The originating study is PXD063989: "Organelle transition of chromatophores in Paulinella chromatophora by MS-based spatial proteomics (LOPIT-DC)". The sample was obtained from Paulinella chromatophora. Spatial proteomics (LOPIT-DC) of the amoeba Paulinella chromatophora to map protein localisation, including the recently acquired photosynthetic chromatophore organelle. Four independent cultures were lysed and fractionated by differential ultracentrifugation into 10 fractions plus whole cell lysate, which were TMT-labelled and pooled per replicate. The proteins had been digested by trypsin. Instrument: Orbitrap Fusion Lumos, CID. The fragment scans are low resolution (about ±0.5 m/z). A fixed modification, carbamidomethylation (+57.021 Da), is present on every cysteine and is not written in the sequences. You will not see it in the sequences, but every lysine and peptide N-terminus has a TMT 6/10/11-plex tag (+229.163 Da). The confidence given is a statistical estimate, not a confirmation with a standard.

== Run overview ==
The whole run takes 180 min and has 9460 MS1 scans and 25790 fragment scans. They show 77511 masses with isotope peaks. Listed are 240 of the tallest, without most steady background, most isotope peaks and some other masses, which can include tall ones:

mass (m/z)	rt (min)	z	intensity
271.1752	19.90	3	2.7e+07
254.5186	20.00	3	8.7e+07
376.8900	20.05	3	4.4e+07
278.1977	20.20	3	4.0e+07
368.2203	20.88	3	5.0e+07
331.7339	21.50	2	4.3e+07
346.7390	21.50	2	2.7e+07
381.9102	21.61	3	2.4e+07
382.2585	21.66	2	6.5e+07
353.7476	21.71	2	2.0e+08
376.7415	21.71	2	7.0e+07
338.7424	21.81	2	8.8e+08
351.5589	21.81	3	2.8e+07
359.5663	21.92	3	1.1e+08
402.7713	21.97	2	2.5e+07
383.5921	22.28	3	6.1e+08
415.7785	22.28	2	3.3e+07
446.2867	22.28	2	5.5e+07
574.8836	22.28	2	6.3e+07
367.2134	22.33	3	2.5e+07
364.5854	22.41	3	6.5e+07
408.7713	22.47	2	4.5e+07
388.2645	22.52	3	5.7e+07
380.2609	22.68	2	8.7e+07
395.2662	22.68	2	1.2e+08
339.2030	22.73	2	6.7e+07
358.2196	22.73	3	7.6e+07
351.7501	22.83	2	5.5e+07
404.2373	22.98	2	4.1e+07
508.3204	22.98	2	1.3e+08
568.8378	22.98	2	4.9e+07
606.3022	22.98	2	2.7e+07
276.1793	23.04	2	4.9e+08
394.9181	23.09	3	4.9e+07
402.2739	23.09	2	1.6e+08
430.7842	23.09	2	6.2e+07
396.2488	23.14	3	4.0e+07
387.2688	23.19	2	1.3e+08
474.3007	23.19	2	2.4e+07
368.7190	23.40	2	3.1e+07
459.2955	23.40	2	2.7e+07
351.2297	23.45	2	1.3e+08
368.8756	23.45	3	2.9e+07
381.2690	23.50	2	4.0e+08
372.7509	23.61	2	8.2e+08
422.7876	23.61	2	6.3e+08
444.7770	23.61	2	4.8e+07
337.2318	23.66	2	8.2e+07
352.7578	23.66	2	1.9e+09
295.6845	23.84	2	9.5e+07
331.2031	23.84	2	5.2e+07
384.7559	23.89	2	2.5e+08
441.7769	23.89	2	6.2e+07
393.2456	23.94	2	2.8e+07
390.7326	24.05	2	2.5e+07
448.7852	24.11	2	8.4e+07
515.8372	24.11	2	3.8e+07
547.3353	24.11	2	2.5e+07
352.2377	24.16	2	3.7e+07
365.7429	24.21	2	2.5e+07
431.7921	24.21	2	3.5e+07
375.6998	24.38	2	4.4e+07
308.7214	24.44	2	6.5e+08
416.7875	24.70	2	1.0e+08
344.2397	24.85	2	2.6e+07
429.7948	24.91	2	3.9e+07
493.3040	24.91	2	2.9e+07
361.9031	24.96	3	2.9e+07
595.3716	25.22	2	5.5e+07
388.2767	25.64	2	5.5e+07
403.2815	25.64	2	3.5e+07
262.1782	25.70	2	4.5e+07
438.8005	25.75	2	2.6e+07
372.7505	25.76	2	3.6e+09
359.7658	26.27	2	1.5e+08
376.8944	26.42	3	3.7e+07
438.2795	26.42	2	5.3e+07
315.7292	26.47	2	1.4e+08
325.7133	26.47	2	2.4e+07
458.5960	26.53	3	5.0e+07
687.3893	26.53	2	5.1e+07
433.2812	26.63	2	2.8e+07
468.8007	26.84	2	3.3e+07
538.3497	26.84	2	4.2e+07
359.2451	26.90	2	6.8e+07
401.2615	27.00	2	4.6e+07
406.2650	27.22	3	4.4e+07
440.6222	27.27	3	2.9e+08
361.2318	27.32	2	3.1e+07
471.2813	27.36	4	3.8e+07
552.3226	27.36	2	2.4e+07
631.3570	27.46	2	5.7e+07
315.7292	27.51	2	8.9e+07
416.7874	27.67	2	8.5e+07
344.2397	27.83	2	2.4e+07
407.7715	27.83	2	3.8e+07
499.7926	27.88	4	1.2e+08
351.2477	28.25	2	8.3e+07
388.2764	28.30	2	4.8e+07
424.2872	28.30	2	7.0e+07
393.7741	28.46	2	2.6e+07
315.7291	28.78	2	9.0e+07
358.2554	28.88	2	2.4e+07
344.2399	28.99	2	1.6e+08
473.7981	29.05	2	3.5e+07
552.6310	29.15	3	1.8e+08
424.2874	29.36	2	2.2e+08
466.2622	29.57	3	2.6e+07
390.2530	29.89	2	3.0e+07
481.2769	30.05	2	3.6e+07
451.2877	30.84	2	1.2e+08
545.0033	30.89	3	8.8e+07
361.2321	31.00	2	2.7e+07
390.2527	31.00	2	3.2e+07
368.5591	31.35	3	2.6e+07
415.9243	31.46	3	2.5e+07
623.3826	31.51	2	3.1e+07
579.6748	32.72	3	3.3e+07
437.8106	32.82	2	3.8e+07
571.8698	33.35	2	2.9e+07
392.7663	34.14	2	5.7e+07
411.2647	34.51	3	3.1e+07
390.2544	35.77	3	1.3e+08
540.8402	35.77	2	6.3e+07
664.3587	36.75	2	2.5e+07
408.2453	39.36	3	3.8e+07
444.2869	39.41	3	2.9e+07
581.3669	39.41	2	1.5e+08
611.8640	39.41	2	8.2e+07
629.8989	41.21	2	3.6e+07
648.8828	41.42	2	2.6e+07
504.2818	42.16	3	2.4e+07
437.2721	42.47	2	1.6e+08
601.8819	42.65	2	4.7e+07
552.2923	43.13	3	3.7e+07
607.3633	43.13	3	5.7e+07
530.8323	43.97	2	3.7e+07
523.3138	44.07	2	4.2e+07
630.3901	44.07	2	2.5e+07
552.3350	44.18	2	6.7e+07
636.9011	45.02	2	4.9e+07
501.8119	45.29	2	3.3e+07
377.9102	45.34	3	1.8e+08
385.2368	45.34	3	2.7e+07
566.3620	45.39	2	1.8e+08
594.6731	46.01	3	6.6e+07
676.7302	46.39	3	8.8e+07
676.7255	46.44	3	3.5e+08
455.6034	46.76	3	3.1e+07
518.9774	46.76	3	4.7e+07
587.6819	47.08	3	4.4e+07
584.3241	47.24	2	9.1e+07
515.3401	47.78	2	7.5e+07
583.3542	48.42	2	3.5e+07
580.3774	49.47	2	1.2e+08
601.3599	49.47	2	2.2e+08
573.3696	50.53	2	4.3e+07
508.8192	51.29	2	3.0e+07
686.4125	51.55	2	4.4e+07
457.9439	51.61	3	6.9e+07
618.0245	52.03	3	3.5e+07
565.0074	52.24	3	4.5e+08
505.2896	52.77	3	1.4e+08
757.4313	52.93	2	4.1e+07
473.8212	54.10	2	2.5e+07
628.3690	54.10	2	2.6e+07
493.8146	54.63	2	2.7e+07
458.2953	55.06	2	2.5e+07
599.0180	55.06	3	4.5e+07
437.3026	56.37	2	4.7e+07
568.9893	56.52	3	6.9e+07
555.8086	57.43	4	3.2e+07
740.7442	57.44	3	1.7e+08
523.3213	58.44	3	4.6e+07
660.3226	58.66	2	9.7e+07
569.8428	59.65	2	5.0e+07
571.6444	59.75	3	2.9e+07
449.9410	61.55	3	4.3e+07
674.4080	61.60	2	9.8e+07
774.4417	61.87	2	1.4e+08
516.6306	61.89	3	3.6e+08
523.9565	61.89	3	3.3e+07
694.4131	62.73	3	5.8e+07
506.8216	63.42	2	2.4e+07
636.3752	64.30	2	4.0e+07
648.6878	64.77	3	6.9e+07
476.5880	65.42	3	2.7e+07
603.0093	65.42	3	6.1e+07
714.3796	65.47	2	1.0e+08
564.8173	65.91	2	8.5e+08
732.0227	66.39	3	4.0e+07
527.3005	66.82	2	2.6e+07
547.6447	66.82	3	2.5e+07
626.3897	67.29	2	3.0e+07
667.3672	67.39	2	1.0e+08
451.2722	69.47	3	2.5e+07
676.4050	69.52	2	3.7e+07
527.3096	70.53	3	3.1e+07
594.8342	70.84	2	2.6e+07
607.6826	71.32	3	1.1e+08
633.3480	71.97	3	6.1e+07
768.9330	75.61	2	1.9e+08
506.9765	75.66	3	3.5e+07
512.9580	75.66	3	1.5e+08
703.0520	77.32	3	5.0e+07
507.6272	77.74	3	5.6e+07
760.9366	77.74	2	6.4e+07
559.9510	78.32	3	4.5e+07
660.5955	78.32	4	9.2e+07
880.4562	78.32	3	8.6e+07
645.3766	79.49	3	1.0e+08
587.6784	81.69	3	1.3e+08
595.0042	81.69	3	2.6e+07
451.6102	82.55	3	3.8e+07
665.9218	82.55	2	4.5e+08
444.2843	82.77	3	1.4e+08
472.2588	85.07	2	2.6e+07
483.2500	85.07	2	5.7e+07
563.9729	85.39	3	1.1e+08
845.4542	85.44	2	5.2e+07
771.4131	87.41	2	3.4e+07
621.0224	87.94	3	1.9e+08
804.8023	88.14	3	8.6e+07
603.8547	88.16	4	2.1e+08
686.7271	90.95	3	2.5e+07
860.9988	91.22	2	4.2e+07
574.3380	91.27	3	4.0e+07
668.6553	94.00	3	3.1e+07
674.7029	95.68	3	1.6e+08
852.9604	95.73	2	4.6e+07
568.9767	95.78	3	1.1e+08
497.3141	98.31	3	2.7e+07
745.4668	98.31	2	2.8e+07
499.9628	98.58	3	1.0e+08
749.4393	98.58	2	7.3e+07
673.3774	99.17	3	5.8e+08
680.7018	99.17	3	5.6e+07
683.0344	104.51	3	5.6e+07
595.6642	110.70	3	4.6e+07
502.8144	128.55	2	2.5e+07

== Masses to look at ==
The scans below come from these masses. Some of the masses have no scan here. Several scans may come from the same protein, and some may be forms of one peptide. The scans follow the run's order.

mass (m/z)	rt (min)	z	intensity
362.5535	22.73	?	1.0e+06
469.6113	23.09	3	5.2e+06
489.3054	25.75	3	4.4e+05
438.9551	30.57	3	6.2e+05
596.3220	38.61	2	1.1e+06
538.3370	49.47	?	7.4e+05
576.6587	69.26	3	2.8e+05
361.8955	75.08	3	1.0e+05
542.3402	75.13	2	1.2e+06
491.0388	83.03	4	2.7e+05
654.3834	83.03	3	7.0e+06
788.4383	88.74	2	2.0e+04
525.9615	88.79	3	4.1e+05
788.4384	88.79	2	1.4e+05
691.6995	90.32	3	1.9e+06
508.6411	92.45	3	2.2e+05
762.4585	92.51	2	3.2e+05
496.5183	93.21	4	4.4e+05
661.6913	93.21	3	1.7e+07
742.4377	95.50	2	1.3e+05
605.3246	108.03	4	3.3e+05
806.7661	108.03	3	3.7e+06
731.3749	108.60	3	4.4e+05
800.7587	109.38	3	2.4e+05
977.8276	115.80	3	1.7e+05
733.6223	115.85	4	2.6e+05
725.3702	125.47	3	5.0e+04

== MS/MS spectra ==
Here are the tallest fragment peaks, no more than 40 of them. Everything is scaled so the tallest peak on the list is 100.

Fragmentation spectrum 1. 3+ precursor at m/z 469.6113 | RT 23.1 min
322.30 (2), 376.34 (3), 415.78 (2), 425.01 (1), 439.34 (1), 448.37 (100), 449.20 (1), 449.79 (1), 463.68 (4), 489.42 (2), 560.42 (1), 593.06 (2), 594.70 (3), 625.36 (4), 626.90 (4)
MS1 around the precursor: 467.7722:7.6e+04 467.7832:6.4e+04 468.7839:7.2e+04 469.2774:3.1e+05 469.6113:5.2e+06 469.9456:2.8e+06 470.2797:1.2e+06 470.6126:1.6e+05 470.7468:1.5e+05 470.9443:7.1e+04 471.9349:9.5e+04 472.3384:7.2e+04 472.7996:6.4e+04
Rank 1: RQEGM[Oxidation]ALK
Assignment confidence: 60%
Lower-ranked matches: RQEGM[Oxidation]AIK (30%)
The sequence fits with Ile and with Leu.
Source protein: 30S ribosomal protein S13 (rps13, B1X4Y7, Paulinella chromatophora)
Peak labels (first sequence):
- 322.30: b3++
- 376.34: y1
- 463.68: precursor-H2O+++
- 625.36: b3-H2O

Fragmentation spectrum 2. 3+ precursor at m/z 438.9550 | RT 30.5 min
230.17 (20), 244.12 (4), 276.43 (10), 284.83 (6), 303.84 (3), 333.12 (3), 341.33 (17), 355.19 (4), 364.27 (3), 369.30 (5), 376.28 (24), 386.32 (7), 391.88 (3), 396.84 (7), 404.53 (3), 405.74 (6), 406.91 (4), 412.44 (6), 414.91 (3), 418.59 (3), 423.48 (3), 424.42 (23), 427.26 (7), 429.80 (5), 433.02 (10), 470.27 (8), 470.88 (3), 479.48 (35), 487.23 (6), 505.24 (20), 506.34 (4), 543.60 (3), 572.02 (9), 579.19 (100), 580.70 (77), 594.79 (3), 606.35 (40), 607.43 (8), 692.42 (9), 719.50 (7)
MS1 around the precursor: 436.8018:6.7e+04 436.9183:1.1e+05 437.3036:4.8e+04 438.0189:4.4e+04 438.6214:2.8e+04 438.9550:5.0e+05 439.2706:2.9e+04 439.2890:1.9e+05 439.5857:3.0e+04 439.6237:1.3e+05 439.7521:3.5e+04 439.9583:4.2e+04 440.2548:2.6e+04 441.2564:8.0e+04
Rank 1: RPLITEK
Assignment confidence: 98%
Source protein: Large ribosomal subunit protein uL23c (rpl23, B1X506, Paulinella chromatophora)
Peak labels:
- 376.28: y1
- 386.32: b1
- 405.74: b5++
- 433.02: precursor-H2O+++
- 470.27: b6++
- 505.24: y2
- 506.34: y2 iso1
- 606.35: y3
- 607.43: y3 iso1
- 692.42: b4-NH3
- 719.50: y4

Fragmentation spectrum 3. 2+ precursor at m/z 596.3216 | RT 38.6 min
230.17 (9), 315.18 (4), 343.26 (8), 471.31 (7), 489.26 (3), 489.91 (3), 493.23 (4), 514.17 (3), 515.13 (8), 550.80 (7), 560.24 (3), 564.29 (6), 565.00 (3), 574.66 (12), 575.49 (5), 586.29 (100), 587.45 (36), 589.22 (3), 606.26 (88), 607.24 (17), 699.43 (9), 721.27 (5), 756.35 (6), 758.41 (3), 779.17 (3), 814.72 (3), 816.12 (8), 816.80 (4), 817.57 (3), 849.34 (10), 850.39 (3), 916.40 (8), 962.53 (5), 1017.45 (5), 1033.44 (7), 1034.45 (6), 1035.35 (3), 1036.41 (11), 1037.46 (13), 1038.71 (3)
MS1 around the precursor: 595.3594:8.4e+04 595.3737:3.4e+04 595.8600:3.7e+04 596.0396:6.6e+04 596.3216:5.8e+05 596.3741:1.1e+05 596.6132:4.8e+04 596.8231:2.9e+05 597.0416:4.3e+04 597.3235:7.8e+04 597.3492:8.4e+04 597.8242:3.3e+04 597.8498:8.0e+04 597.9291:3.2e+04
Rank 1: LQDIGCTR
Assignment confidence: 99%
Source protein: 30S ribosomal protein S13 (rps13, B1X4Y7, Paulinella chromatophora)
Peak labels:
- 315.18: a1
- 343.26: b1
- 471.31: b2
- 493.23: y4
- 586.29: b3
- 589.22: y5-NH3
- 606.26: y5
- 607.24: y5 iso1
- 699.43: b4
- 721.27: y6
- 756.35: b5
- 849.34: y7
- 850.39: y7 iso1
- 916.40: b6
- 1017.45: b7

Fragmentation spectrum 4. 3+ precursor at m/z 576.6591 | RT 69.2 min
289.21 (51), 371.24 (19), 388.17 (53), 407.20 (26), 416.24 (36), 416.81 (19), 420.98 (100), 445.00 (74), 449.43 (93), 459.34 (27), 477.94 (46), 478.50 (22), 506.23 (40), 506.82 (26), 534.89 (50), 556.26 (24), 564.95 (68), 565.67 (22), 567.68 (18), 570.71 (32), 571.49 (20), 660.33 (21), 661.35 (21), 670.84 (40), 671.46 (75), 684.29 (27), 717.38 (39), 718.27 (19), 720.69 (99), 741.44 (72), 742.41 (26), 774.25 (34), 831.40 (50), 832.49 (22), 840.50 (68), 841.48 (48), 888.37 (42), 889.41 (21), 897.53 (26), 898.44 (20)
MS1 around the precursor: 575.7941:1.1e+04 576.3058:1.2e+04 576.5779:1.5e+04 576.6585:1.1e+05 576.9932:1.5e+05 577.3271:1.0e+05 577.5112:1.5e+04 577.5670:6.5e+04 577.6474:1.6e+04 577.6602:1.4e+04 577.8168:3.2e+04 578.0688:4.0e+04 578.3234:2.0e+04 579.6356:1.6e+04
Rank 1: IEVIGVGGGGSNAVNR
Assignment confidence: 99%
Source protein: Cell division protein FtsZ (ftsZ, B1X3L7, Paulinella chromatophora)
Peak labels:
- 289.21: y2
- 371.24: y3-NH3 or b5++
- 388.17: y3
- 407.20: y9-H2O++
- 416.24: y9++
- 445.00: y10++
- 459.34: y4
- 477.94: b8++
- 506.23: b9++
- 534.89: b10++
- 556.26: y5-NH3
- 570.71: precursor-H2O+++
- 660.33: y6
- 670.84: b13++
- 684.29: b4 or y15-H2O++
- 717.38: y7
- 718.27: y7 iso1
- 720.69: b14++
- 741.44: b5
- 742.41: b5 iso1
- 774.25: y8
- 831.40: y9
- 832.49: y9 iso1
- 840.50: b6
- 888.37: y10
- 889.41: y10 iso1
- 897.53: b7

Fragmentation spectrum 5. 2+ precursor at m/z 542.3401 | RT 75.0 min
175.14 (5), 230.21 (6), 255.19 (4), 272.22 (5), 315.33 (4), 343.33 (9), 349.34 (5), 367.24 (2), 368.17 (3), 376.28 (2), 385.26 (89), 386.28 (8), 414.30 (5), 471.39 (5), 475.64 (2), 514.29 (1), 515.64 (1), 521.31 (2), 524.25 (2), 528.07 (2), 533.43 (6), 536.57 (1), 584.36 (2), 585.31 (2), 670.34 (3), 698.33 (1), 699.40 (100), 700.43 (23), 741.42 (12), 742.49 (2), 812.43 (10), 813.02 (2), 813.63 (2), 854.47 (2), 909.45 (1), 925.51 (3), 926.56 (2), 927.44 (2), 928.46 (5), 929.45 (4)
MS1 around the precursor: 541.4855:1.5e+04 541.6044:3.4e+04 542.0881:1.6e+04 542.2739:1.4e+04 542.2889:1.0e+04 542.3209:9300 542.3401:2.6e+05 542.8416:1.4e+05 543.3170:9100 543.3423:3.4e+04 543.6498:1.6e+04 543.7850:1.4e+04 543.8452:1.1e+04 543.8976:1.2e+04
Rank 1: IAGIDIPR
Assignment confidence: 99%
Source protein: 30S ribosomal protein S13 (rps13, B1X4Y7, Paulinella chromatophora)
Peak labels:
- 175.14: y1
- 255.19: y2-NH3
- 272.22: y2
- 315.33: a1
- 343.33: b1
- 367.24: y3-H2O
- 368.17: y3-NH3
- 385.26: y3
- 414.30: b2
- 471.39: b3
- 533.43: precursor-H2O++
- 584.36: b4
- 670.34: y6
- 699.40: b5
- 700.43: b5 iso1
- 741.42: y7
- 742.49: y7 iso1
- 812.43: b6

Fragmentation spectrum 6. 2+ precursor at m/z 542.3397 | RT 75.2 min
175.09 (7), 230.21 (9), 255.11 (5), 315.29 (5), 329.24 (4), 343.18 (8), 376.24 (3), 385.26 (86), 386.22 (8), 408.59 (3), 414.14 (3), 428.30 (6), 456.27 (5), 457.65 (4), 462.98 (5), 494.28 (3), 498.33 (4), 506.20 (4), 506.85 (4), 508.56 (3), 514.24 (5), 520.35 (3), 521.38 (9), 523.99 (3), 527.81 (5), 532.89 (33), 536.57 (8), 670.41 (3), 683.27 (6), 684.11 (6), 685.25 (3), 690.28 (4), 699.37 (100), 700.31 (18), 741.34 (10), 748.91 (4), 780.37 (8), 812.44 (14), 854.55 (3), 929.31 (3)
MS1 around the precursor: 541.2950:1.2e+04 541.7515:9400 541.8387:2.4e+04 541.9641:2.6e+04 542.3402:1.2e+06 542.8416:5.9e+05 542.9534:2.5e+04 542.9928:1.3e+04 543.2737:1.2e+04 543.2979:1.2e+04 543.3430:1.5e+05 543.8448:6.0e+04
Same precursor as scan 5 and at about the same time. The peaks in common include scan 5's b1, b2, b5, b6, y1, y3, y6 and y7.
Rank 1: IAGIDIPR
Assignment confidence: 95%
Source protein: 30S ribosomal protein S13 (rps13, B1X4Y7, Paulinella chromatophora)
Peak labels:
- 175.09: y1
- 255.11: y2-NH3
- 315.29: a1
- 343.18: b1
- 385.26: y3
- 414.14: b2
- 532.89: precursor-H2O++
- 670.41: y6
- 699.37: b5
- 700.31: b5 iso1
- 741.34: y7
- 812.44: b6

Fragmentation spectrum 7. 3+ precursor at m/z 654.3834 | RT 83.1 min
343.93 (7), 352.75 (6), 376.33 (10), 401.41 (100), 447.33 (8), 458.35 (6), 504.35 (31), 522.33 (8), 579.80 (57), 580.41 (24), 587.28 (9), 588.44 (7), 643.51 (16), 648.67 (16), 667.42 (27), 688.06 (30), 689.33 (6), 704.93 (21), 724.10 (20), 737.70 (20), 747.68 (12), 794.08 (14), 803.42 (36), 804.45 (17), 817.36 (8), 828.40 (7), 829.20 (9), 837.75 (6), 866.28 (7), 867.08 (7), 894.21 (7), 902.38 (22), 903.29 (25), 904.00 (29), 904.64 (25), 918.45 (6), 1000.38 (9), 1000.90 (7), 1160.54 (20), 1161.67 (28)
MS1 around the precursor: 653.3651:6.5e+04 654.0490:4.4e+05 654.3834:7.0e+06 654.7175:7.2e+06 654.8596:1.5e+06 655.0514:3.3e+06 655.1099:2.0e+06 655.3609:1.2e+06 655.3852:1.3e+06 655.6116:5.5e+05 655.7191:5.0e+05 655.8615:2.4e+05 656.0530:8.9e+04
Rank 1: VKDLEDSEVLSLR
Assignment confidence: 99%
Source protein: 30S ribosomal protein S13 (rps13, B1X4Y7, Paulinella chromatophora)
Peak labels:
- 343.93: b2++
- 401.41: b3++
- 522.33: b5++
- 579.80: b6++
- 587.28: y5
- 648.67: precursor-H2O+++
- 688.06: b8++
- 737.70: b9++
- 794.08: b10++
- 803.42: y7
- 804.45: y7 iso1
- 817.36: y12++
- 828.40: b11-H2O++
- 837.75: b11++
- 894.21: b12++
- 918.45: y8
- 1160.54: y10

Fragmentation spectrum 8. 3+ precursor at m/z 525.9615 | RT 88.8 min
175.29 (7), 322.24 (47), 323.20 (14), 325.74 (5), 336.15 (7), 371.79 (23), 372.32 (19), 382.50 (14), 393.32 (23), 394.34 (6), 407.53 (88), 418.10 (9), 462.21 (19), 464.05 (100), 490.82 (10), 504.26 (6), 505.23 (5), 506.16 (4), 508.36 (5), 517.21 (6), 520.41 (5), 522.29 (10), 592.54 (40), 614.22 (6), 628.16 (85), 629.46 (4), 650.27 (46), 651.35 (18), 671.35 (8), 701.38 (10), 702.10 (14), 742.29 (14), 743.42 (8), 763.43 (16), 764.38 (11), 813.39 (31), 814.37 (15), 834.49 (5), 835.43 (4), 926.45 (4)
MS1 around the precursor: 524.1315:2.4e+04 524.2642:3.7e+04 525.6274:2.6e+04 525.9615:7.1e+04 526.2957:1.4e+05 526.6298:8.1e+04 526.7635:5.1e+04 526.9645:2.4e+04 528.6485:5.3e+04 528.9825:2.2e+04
Rank 1: EAIAGAALQEAFR
Assignment confidence: 99%
Source protein: Cell division protein FtsZ (ftsZ, B1X3L7, Paulinella chromatophora)
Peak labels:
- 175.29: y1
- 322.24: y2
- 325.74: y5++
- 371.79: b6++
- 382.50: y6++
- 393.32: y3
- 394.34: y3 iso1
- 407.53: b7++
- 418.10: y7++
- 464.05: b8++
- 504.26: y4-H2O
- 508.36: y10-H2O++
- 517.21: y10++
- 522.29: y4
- 592.54: b10++
- 614.22: b4
- 628.16: b11++
- 650.27: y5
- 651.35: y5 iso1
- 671.35: b5
- 701.38: b12++
- 742.29: b6
- 743.42: b6 iso1
- 763.43: y6
- 813.39: b7
- 814.37: b7 iso1
- 834.49: y7
- 926.45: b8

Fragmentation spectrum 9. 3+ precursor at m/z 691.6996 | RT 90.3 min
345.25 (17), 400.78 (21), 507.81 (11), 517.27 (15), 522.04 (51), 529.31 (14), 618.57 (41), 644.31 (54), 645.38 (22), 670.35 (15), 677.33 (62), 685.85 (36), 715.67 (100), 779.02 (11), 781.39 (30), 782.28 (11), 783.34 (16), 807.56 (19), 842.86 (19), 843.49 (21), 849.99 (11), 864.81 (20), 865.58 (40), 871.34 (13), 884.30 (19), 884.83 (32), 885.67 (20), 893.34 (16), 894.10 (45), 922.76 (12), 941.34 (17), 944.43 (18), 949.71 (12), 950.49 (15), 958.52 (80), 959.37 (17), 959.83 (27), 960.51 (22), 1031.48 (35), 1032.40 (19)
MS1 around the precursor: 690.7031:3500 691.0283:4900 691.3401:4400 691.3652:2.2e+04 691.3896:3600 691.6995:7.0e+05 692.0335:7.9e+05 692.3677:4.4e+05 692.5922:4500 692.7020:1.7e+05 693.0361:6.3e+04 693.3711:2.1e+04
Rank 1: DAIDRLESYYTGATIR
Assignment confidence: 99%
Source protein: Phycobilisome core component-allophycocyanin beta-18 subunit (apcF, B1X429, Paulinella chromatophora)
Peak labels:
- 345.25: b1
- 400.78: b5++
- 517.27: y5
- 522.04: b7++
- 529.31: b3
- 644.31: b4
- 645.38: b4 iso1
- 685.85: precursor-H2O+++
- 715.67: y12++
- 779.02: b11++
- 781.39: y7
- 782.28: y7 iso1
- 807.56: b12++
- 842.86: b13++
- 864.81: y15++
- 893.34: b14++
- 944.43: y8
- 1031.48: y9
- 1032.40: y9 iso1

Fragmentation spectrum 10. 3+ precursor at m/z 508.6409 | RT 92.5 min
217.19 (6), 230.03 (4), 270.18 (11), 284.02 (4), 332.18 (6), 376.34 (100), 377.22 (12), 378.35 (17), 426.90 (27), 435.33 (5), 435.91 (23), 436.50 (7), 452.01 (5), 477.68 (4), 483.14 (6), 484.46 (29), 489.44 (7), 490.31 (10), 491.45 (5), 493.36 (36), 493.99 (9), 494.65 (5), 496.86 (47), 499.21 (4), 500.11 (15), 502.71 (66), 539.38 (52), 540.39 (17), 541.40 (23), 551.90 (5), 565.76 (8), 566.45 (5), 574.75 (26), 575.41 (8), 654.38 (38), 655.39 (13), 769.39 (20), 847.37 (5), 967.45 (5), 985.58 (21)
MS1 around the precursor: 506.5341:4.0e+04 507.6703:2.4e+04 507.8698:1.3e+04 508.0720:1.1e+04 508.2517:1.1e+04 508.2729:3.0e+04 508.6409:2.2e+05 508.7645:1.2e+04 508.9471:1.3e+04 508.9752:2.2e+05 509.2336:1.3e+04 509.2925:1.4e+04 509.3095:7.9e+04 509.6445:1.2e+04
Rank 1: VLVLDTDYK
Assignment confidence: 99%
Source protein: Beta-lactoglobulin (LGB, P02754, Bos taurus), a common contaminant
Peak labels:
- 270.18: y2++
- 376.34: y1
- 377.22: y1 iso1
- 378.35: y4++
- 426.90: b6-H2O++ or y5-H2O++
- 435.91: y5++ or b6++
- 484.46: b7-H2O++
- 493.36: b7++
- 502.71: precursor-H2O+++
- 539.38: y2
- 540.39: y2 iso1
- 541.40: b3
- 565.76: b8-H2O++
- 574.75: b8++
- 654.38: y3
- 655.39: y3 iso1
- 769.39: b5
- 985.58: b7

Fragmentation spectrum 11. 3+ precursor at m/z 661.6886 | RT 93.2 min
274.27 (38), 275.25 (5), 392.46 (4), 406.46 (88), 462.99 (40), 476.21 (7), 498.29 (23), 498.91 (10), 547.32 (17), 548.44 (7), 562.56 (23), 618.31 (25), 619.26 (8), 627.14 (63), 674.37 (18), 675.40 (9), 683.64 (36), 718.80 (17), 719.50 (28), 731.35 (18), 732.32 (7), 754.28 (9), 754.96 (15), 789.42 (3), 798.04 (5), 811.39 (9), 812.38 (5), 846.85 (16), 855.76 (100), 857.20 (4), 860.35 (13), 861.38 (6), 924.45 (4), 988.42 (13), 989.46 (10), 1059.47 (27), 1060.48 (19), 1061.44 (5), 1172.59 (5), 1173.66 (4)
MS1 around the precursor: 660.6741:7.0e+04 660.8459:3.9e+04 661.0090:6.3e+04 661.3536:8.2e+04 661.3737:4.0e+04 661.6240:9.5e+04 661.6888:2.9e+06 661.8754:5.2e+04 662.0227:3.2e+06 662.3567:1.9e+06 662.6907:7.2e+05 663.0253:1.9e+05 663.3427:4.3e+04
Rank 1: APFEHIAQELAASDVR
Assignment confidence: 99%
Source protein: Phycobilisome core component-allophycocyanin beta-18 subunit (apcF, B1X429, Paulinella chromatophora)
Peak labels:
- 274.27: y2 or y5++
- 406.46: b5++
- 462.99: b6++
- 476.21: y4
- 498.29: b7++
- 547.32: y5
- 548.44: y5 iso1
- 562.56: b8++
- 618.31: y6
- 619.26: y6 iso1
- 627.14: b9++
- 674.37: b4
- 675.40: b4 iso1
- 683.64: b10++
- 718.80: b11++
- 731.35: y7
- 732.32: y7 iso1
- 754.28: b12++
- 798.04: b13++
- 811.39: b5
- 812.38: b5 iso1
- 846.85: b14-NH3++ or b14-H2O++
- 855.76: b14++
- 860.35: y8
- 861.38: y8 iso1
- 924.45: b6
- 988.42: y9
- 989.46: y9 iso1
- 1059.47: y10
- 1060.48: y10 iso1
- 1172.59: y11
- 1173.66: y11 iso1

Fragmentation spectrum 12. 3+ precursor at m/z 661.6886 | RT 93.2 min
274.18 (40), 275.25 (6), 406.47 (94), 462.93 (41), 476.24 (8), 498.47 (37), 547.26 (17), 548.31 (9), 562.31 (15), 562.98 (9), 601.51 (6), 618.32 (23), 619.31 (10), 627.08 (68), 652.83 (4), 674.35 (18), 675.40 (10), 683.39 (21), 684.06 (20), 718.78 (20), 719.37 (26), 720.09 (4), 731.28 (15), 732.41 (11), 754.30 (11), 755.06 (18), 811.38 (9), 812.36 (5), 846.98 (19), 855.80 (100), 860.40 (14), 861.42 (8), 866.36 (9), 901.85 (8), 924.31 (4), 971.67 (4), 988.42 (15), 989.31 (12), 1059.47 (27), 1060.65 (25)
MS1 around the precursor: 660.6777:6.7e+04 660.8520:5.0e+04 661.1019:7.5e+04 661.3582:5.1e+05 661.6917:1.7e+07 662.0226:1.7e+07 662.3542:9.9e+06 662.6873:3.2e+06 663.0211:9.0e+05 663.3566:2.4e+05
The same precursor as scan 11 and at about the same time. The peaks in common include that scan's b14++, y4, y5, y6, y7, y8, y9 and y10.
Rank 1: APFEHIAQELAASDVR
Assignment confidence: 99%
Source protein: Phycobilisome core component-allophycocyanin beta-18 subunit (apcF, B1X429, Paulinella chromatophora)
Peak labels:
- 274.18: y2
- 406.47: b5++
- 462.93: b6++
- 476.24: y4
- 498.47: b7++
- 547.26: y5
- 562.31: b8++
- 618.32: y6
- 619.31: y6 iso1
- 627.08: b9++
- 674.35: b4
- 675.40: b4 iso1
- 683.39: b10++
- 719.37: b11++
- 720.09: y13++
- 731.28: y7
- 754.30: b12++
- 811.38: b5
- 812.36: b5 iso1
- 855.80: b14++
- 860.40: y8
- 861.42: y8 iso1
- 988.42: y9
- 989.31: y9 iso1
- 1059.47: y10

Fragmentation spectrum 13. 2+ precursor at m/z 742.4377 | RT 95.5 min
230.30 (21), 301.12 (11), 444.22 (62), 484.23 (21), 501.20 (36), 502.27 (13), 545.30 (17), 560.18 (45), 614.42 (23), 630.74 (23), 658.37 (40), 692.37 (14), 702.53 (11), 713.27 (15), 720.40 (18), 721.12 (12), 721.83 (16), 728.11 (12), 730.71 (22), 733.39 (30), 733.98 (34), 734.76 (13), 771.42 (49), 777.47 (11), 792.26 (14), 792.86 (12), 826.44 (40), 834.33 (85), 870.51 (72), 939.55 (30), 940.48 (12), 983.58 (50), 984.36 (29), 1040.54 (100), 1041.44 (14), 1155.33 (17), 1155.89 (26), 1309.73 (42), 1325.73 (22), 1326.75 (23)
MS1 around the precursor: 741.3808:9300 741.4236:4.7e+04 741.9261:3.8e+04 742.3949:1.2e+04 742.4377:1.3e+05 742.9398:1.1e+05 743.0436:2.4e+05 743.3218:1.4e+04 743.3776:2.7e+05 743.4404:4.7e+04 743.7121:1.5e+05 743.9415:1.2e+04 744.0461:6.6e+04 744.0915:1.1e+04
Rank 1: VDTLIVIPNDR
Assignment confidence: 99%
Source protein: Cell division protein FtsZ (ftsZ, B1X3L7, Paulinella chromatophora)
Peak labels:
- 301.12: a1
- 444.22: b2
- 484.23: y4-NH3
- 501.20: y4
- 502.27: y4 iso1
- 545.30: b3
- 614.42: y5
- 658.37: b4
- 713.27: y6
- 733.39: precursor-H2O++
- 771.42: b5
- 826.44: y7
- 870.51: b6
- 939.55: y8
- 940.48: y8 iso1
- 983.58: b7
- 1040.54: y9
- 1041.44: y9 iso1
- 1309.73: b10

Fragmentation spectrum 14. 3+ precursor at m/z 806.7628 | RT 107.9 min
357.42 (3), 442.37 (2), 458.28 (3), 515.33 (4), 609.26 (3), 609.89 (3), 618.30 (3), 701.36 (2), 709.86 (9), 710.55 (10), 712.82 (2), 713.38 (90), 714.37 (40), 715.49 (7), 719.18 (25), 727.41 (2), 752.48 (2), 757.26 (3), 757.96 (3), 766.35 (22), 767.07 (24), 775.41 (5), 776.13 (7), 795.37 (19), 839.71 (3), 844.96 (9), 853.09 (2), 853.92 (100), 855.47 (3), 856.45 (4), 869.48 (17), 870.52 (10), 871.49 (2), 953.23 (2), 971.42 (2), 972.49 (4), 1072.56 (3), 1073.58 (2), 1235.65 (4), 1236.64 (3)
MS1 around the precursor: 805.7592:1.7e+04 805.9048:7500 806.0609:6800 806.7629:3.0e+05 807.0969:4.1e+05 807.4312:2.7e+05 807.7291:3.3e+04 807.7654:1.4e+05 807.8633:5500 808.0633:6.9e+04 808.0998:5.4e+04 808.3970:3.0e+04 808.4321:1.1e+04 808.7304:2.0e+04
Rank 1: VLN[Deamidated]GLEDTYNSLGVPTGPSVR
Assignment confidence: 95%
Source protein: Phycobilisome core component-allophycocyanin beta-18 subunit (apcF, B1X429, Paulinella chromatophora)
Peak labels:
- 442.37: b2
- 458.28: y4
- 515.33: y5
- 709.86: b11-H2O++
- 713.38: y7
- 714.37: y7 iso1
- 719.18: b11++
- 727.41: b5
- 766.35: b12-H2O++
- 775.41: b12++
- 853.92: b14++
- 856.45: b6
- 869.48: y9
- 870.52: y9 iso1
- 971.42: b7
- 1072.56: b8
- 1073.58: b8 iso1
- 1235.65: b9
- 1236.64: b9 iso1

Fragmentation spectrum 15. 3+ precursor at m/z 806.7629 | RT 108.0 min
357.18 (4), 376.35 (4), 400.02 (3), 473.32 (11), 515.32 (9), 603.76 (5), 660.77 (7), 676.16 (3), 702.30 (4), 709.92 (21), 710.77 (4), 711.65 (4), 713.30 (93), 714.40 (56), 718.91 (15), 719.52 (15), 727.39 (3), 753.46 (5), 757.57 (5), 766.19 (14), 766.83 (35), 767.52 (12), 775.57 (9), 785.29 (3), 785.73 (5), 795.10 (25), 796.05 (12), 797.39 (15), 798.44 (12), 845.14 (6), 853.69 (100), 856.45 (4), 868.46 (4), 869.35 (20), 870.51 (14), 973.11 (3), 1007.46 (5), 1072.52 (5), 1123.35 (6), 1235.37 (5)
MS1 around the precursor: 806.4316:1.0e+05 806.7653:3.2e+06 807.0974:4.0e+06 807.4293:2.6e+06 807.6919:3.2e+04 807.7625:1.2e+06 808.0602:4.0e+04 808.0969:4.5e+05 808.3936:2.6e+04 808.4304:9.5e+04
The same precursor as scan 14 and at about the same time. The peaks in common include scan 14's b8, b9, b11++, b12++, b14++, y5, y7 and y9.
Rank 1: VLN[Deamidated]GLEDTYNSLGVPTGPSVR
Assignment confidence: 80%
Source protein: Phycobilisome core component-allophycocyanin beta-18 subunit (apcF, B1X429, Paulinella chromatophora), if the peptide is right
Peak labels:
- 357.18: y7++
- 515.32: y5
- 709.92: b11-H2O++
- 713.30: y7
- 714.40: y7 iso1
- 718.91: b11++
- 727.39: b5
- 766.83: b12-H2O++
- 775.57: b12++
- 795.10: b13-H2O++
- 853.69: b14++
- 856.45: b6
- 869.35: y9
- 870.51: y9 iso1
- 1072.52: b8
- 1235.37: b9

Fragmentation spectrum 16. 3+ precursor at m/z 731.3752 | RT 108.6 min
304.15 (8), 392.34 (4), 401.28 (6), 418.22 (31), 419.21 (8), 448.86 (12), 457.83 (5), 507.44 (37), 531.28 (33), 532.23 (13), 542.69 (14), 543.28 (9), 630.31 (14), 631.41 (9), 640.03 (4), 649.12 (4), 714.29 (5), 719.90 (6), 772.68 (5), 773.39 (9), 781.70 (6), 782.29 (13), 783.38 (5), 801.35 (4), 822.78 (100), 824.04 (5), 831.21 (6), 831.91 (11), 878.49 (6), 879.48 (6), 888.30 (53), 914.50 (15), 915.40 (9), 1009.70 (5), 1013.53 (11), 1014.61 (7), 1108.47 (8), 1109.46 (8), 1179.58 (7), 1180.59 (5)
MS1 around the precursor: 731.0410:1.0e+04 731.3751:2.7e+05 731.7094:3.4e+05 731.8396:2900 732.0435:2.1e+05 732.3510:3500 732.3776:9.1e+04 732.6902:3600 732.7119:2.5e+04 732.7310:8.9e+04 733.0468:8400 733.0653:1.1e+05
Rank 1: YASYSLVADDFTVLNER
Assignment confidence: 99%
Source protein: Phycobilisome core component-allophycocyanin beta-18 subunit (apcF, B1X429, Paulinella chromatophora)
Peak labels:
- 304.15: y2
- 418.22: y3
- 419.21: y3 iso1
- 507.44: b7++
- 531.28: y4
- 532.23: y4 iso1
- 542.69: b8++
- 630.31: y5
- 640.03: y11++
- 782.29: b12++
- 801.35: b5
- 822.78: b13-H2O++
- 831.91: b13++
- 878.49: y7
- 888.30: b14++
- 914.50: b6
- 915.40: b6 iso1
- 1009.70: b16++
- 1013.53: b7
- 1014.61: b7 iso1
- 1108.47: y9
- 1179.58: y10
- 1180.59: y10 iso1

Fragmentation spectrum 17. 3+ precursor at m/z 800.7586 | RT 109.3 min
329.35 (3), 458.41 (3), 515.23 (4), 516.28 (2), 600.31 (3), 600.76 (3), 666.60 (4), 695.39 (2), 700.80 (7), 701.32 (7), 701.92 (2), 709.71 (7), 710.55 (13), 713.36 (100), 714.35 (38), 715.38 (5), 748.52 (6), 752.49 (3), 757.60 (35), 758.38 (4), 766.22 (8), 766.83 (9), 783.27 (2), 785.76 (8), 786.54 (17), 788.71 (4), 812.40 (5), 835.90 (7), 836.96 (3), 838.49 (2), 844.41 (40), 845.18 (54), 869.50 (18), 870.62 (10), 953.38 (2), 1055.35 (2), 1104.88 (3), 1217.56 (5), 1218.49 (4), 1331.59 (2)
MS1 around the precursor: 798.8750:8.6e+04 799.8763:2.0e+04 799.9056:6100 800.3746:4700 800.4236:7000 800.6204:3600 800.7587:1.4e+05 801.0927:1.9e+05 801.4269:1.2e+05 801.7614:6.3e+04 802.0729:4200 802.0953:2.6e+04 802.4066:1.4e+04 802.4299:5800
Compared with scan 14, this peptide measures about 18.01 Da lighter. The peaks in common include scan 14's y5, y7 and y9. Moved by the same mass, divided by the ion's charge: that scan's b6 to 838.49, b7 to 953.38, b9 to 1217.56, b11++ to 709.71, b12++ to 766.83.
Rank 1: VLN[Ammonia-loss]GLEDTYNSLGVPTGPSVR
Assignment confidence: 65%
Source protein: Phycobilisome core component-allophycocyanin beta-18 subunit (apcF, B1X429, Paulinella chromatophora), if the peptide is right
Peak labels:
- 515.23: y5
- 695.39: y7-H2O
- 700.80: b11-H2O++
- 709.71: b11++
- 713.36: y7
- 714.35: y7 iso1
- 757.60: b12-H2O++
- 766.83: b12++
- 785.76: b13-H2O++
- 812.40: y8
- 838.49: b6
- 844.41: b14++
- 869.50: y9
- 870.62: y9 iso1
- 953.38: b7
- 1217.56: b9
- 1218.49: b9 iso1
- 1331.59: b10

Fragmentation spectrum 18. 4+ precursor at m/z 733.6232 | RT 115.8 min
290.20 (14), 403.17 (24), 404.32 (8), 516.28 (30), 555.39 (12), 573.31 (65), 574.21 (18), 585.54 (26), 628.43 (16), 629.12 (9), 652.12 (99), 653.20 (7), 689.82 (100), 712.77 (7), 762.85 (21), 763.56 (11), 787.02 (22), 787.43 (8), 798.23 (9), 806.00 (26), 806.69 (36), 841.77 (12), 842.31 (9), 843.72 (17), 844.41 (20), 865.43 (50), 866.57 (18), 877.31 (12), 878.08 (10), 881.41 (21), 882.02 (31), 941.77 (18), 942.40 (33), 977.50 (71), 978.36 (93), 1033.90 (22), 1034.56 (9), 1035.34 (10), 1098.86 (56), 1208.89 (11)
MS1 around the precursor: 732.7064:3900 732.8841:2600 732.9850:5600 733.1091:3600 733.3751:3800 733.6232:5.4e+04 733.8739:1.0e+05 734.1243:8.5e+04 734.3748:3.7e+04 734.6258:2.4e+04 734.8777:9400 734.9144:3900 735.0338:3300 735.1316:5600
Rank 1: VTADTNRDQFFSAAEAIEYGLIDR
Assignment confidence: 99%
Source protein: ATP-dependent Clp protease proteolytic subunit (clpP, B1X4K7, Paulinella chromatophora)
Peak labels:
- 290.20: y2
- 403.17: y3
- 404.32: y3 iso1
- 516.28: y4
- 555.39: y5-H2O
- 573.31: y5
- 574.21: y5 iso1
- 689.82: b10++
- 762.85: b11++
- 806.69: b12++
- 841.77: b13++
- 865.43: y7
- 866.57: y7 iso1
- 877.31: b14++
- 942.40: b15++
- 977.50: b16++
- 978.36: y8
- 1033.90: b17++
- 1098.86: b18++
- 1208.89: b20++

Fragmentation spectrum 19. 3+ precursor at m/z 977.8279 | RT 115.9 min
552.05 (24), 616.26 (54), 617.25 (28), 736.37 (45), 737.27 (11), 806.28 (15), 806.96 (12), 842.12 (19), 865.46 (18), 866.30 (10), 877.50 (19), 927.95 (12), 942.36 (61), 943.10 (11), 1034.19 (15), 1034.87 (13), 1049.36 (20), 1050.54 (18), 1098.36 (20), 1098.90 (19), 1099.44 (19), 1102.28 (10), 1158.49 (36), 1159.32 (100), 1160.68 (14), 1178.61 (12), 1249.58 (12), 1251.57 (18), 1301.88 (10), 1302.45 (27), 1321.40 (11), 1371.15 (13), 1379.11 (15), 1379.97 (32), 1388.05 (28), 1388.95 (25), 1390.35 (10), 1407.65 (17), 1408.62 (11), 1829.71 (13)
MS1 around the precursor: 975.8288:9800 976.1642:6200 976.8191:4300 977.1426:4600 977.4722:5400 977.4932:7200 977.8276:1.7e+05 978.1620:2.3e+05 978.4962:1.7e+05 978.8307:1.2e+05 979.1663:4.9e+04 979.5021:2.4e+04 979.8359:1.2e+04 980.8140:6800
Same neutral mass as scan 18, at another charge and at about the same time. Shared peaks include that scan's b12++, b13++, b14++, b15++, b17++ and y7.
Rank 1: VTADTNRDQFFSAAEAIEYGLIDR
Assignment confidence: 99%
Source protein: ATP-dependent Clp protease proteolytic subunit (clpP, B1X4K7, Paulinella chromatophora)
Peak labels:
- 552.05: b8++
- 616.26: b4
- 617.25: b4 iso1
- 736.37: y6
- 737.27: y6 iso1
- 806.28: b12++
- 842.12: b13++
- 865.46: y7
- 866.30: y7 iso1
- 877.50: b14++
- 942.36: b15++
- 1034.19: b17++
- 1098.36: b18++
- 1158.49: y20++
- 1178.61: y10
- 1249.58: y11
- 1251.57: y22++
- 1302.45: y23++
- 1379.11: b23++
- 1407.65: y13
- 1408.62: y13 iso1
- 1829.71: y16

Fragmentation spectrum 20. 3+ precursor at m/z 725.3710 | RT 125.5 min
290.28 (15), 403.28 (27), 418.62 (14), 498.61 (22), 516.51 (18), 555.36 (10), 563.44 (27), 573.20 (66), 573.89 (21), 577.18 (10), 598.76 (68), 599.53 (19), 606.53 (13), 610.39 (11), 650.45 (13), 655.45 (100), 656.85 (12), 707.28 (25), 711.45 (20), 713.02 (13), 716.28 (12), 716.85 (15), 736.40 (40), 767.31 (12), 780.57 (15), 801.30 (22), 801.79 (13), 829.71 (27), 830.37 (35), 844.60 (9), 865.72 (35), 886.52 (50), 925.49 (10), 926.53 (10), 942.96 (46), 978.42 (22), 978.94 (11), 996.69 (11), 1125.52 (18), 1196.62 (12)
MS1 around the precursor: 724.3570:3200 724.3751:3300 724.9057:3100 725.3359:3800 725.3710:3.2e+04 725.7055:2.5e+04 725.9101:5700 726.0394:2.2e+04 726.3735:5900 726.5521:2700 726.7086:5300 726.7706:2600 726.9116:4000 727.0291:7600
Relative to scan 19, this peptide measures about 757.37 Da lighter. Shared peaks include scan 19's y6 and y7. Shifted by that mass, divided by the ion's charge: scan 19's b15++ to 563.44 (b8++ here), b17++ to 655.45 (b10++ here).
Rank 1: DQFFSAAEAIEYGLIDR
Assignment confidence: 99%
Source protein: ATP-dependent Clp protease proteolytic subunit (clpP, B1X4K7, Paulinella chromatophora)
Peak labels:
- 290.28: y2
- 403.28: y3
- 516.51: y4 or y9-H2O++
- 555.36: y5-H2O
- 563.44: b8++
- 573.20: y5
- 598.76: b9++
- 655.45: b10++
- 736.40: y6
- 767.31: b4
- 801.30: b12++
- 830.37: b13++
- 865.72: y7
- 886.52: b14++
- 925.49: b6
- 942.96: b15++
- 978.42: y8 or b7-H2O
- 996.69: b7
- 1125.52: b8
- 1196.62: b9

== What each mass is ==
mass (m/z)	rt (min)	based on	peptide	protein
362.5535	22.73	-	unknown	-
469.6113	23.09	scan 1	RQEGM[Oxidation]ALK (I or L uncertain)	rps13
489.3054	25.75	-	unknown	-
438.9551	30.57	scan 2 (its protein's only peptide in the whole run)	RPLITEK	rpl23 (rests on one peptide)
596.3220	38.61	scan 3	LQDIGCTR	rps13
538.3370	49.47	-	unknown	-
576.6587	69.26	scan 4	IEVIGVGGGGSNAVNR	ftsZ
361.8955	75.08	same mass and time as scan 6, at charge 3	IAGIDIPR	rps13
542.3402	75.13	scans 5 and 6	IAGIDIPR	rps13
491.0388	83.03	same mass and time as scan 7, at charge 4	VKDLEDSEVLSLR	rps13
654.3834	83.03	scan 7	VKDLEDSEVLSLR	rps13
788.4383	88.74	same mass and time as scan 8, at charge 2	EAIAGAALQEAFR	ftsZ
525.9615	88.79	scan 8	EAIAGAALQEAFR	ftsZ
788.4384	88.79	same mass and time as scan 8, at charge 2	EAIAGAALQEAFR	ftsZ
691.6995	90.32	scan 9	DAIDRLESYYTGATIR	apcF
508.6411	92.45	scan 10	VLVLDTDYK	LGB of Bos taurus, a contaminant
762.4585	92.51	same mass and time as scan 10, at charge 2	VLVLDTDYK	LGB of Bos taurus, a contaminant
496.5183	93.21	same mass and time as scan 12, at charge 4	APFEHIAQELAASDVR	apcF
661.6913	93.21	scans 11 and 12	APFEHIAQELAASDVR	apcF
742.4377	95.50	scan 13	VDTLIVIPNDR	ftsZ
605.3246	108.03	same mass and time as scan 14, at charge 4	VLN[Deamidated]GLEDTYNSLGVPTGPSVR	apcF
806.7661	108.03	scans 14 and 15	VLN[Deamidated]GLEDTYNSLGVPTGPSVR	apcF
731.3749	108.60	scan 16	YASYSLVADDFTVLNER	apcF
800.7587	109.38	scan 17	VLN[Ammonia-loss]GLEDTYNSLGVPTGPSVR (uncertain)	apcF, if the peptide is right
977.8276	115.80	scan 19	VTADTNRDQFFSAAEAIEYGLIDR	clpP
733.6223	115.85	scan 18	VTADTNRDQFFSAAEAIEYGLIDR	clpP
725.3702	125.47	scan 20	DQFFSAAEAIEYGLIDR	clpP

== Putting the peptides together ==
- Scans 1, 3, 5, 6 and 7: 4 peptides of 30S ribosomal protein S13 (rps13, B1X4Y7, Paulinella chromatophora). These scans cover residues 4-11, 45-57, 71-78 and 80-87 of its 121 residues.
- Scans 4, 8 and 13: 3 peptides of Cell division protein FtsZ (ftsZ, B1X3L7, Paulinella chromatophora). These scans cover residues 19-34, 163-173 and 176-188 of its 366 residues.
- Scans 9, 11, 12, 14 and 16: 4 peptides of Phycobilisome core component-allophycocyanin beta-18 subunit (apcF, B1X429, Paulinella chromatophora). These scans cover residues 22-37, 92-129 and 159-174 of its 176 residues. Scans 15 and 17 may belong here too.
- Scans 18, 19 and 20: 2 peptides of ATP-dependent Clp protease proteolytic subunit (clpP, B1X4K7, Paulinella chromatophora). These scans cover residues 194-217 of its 225 residues.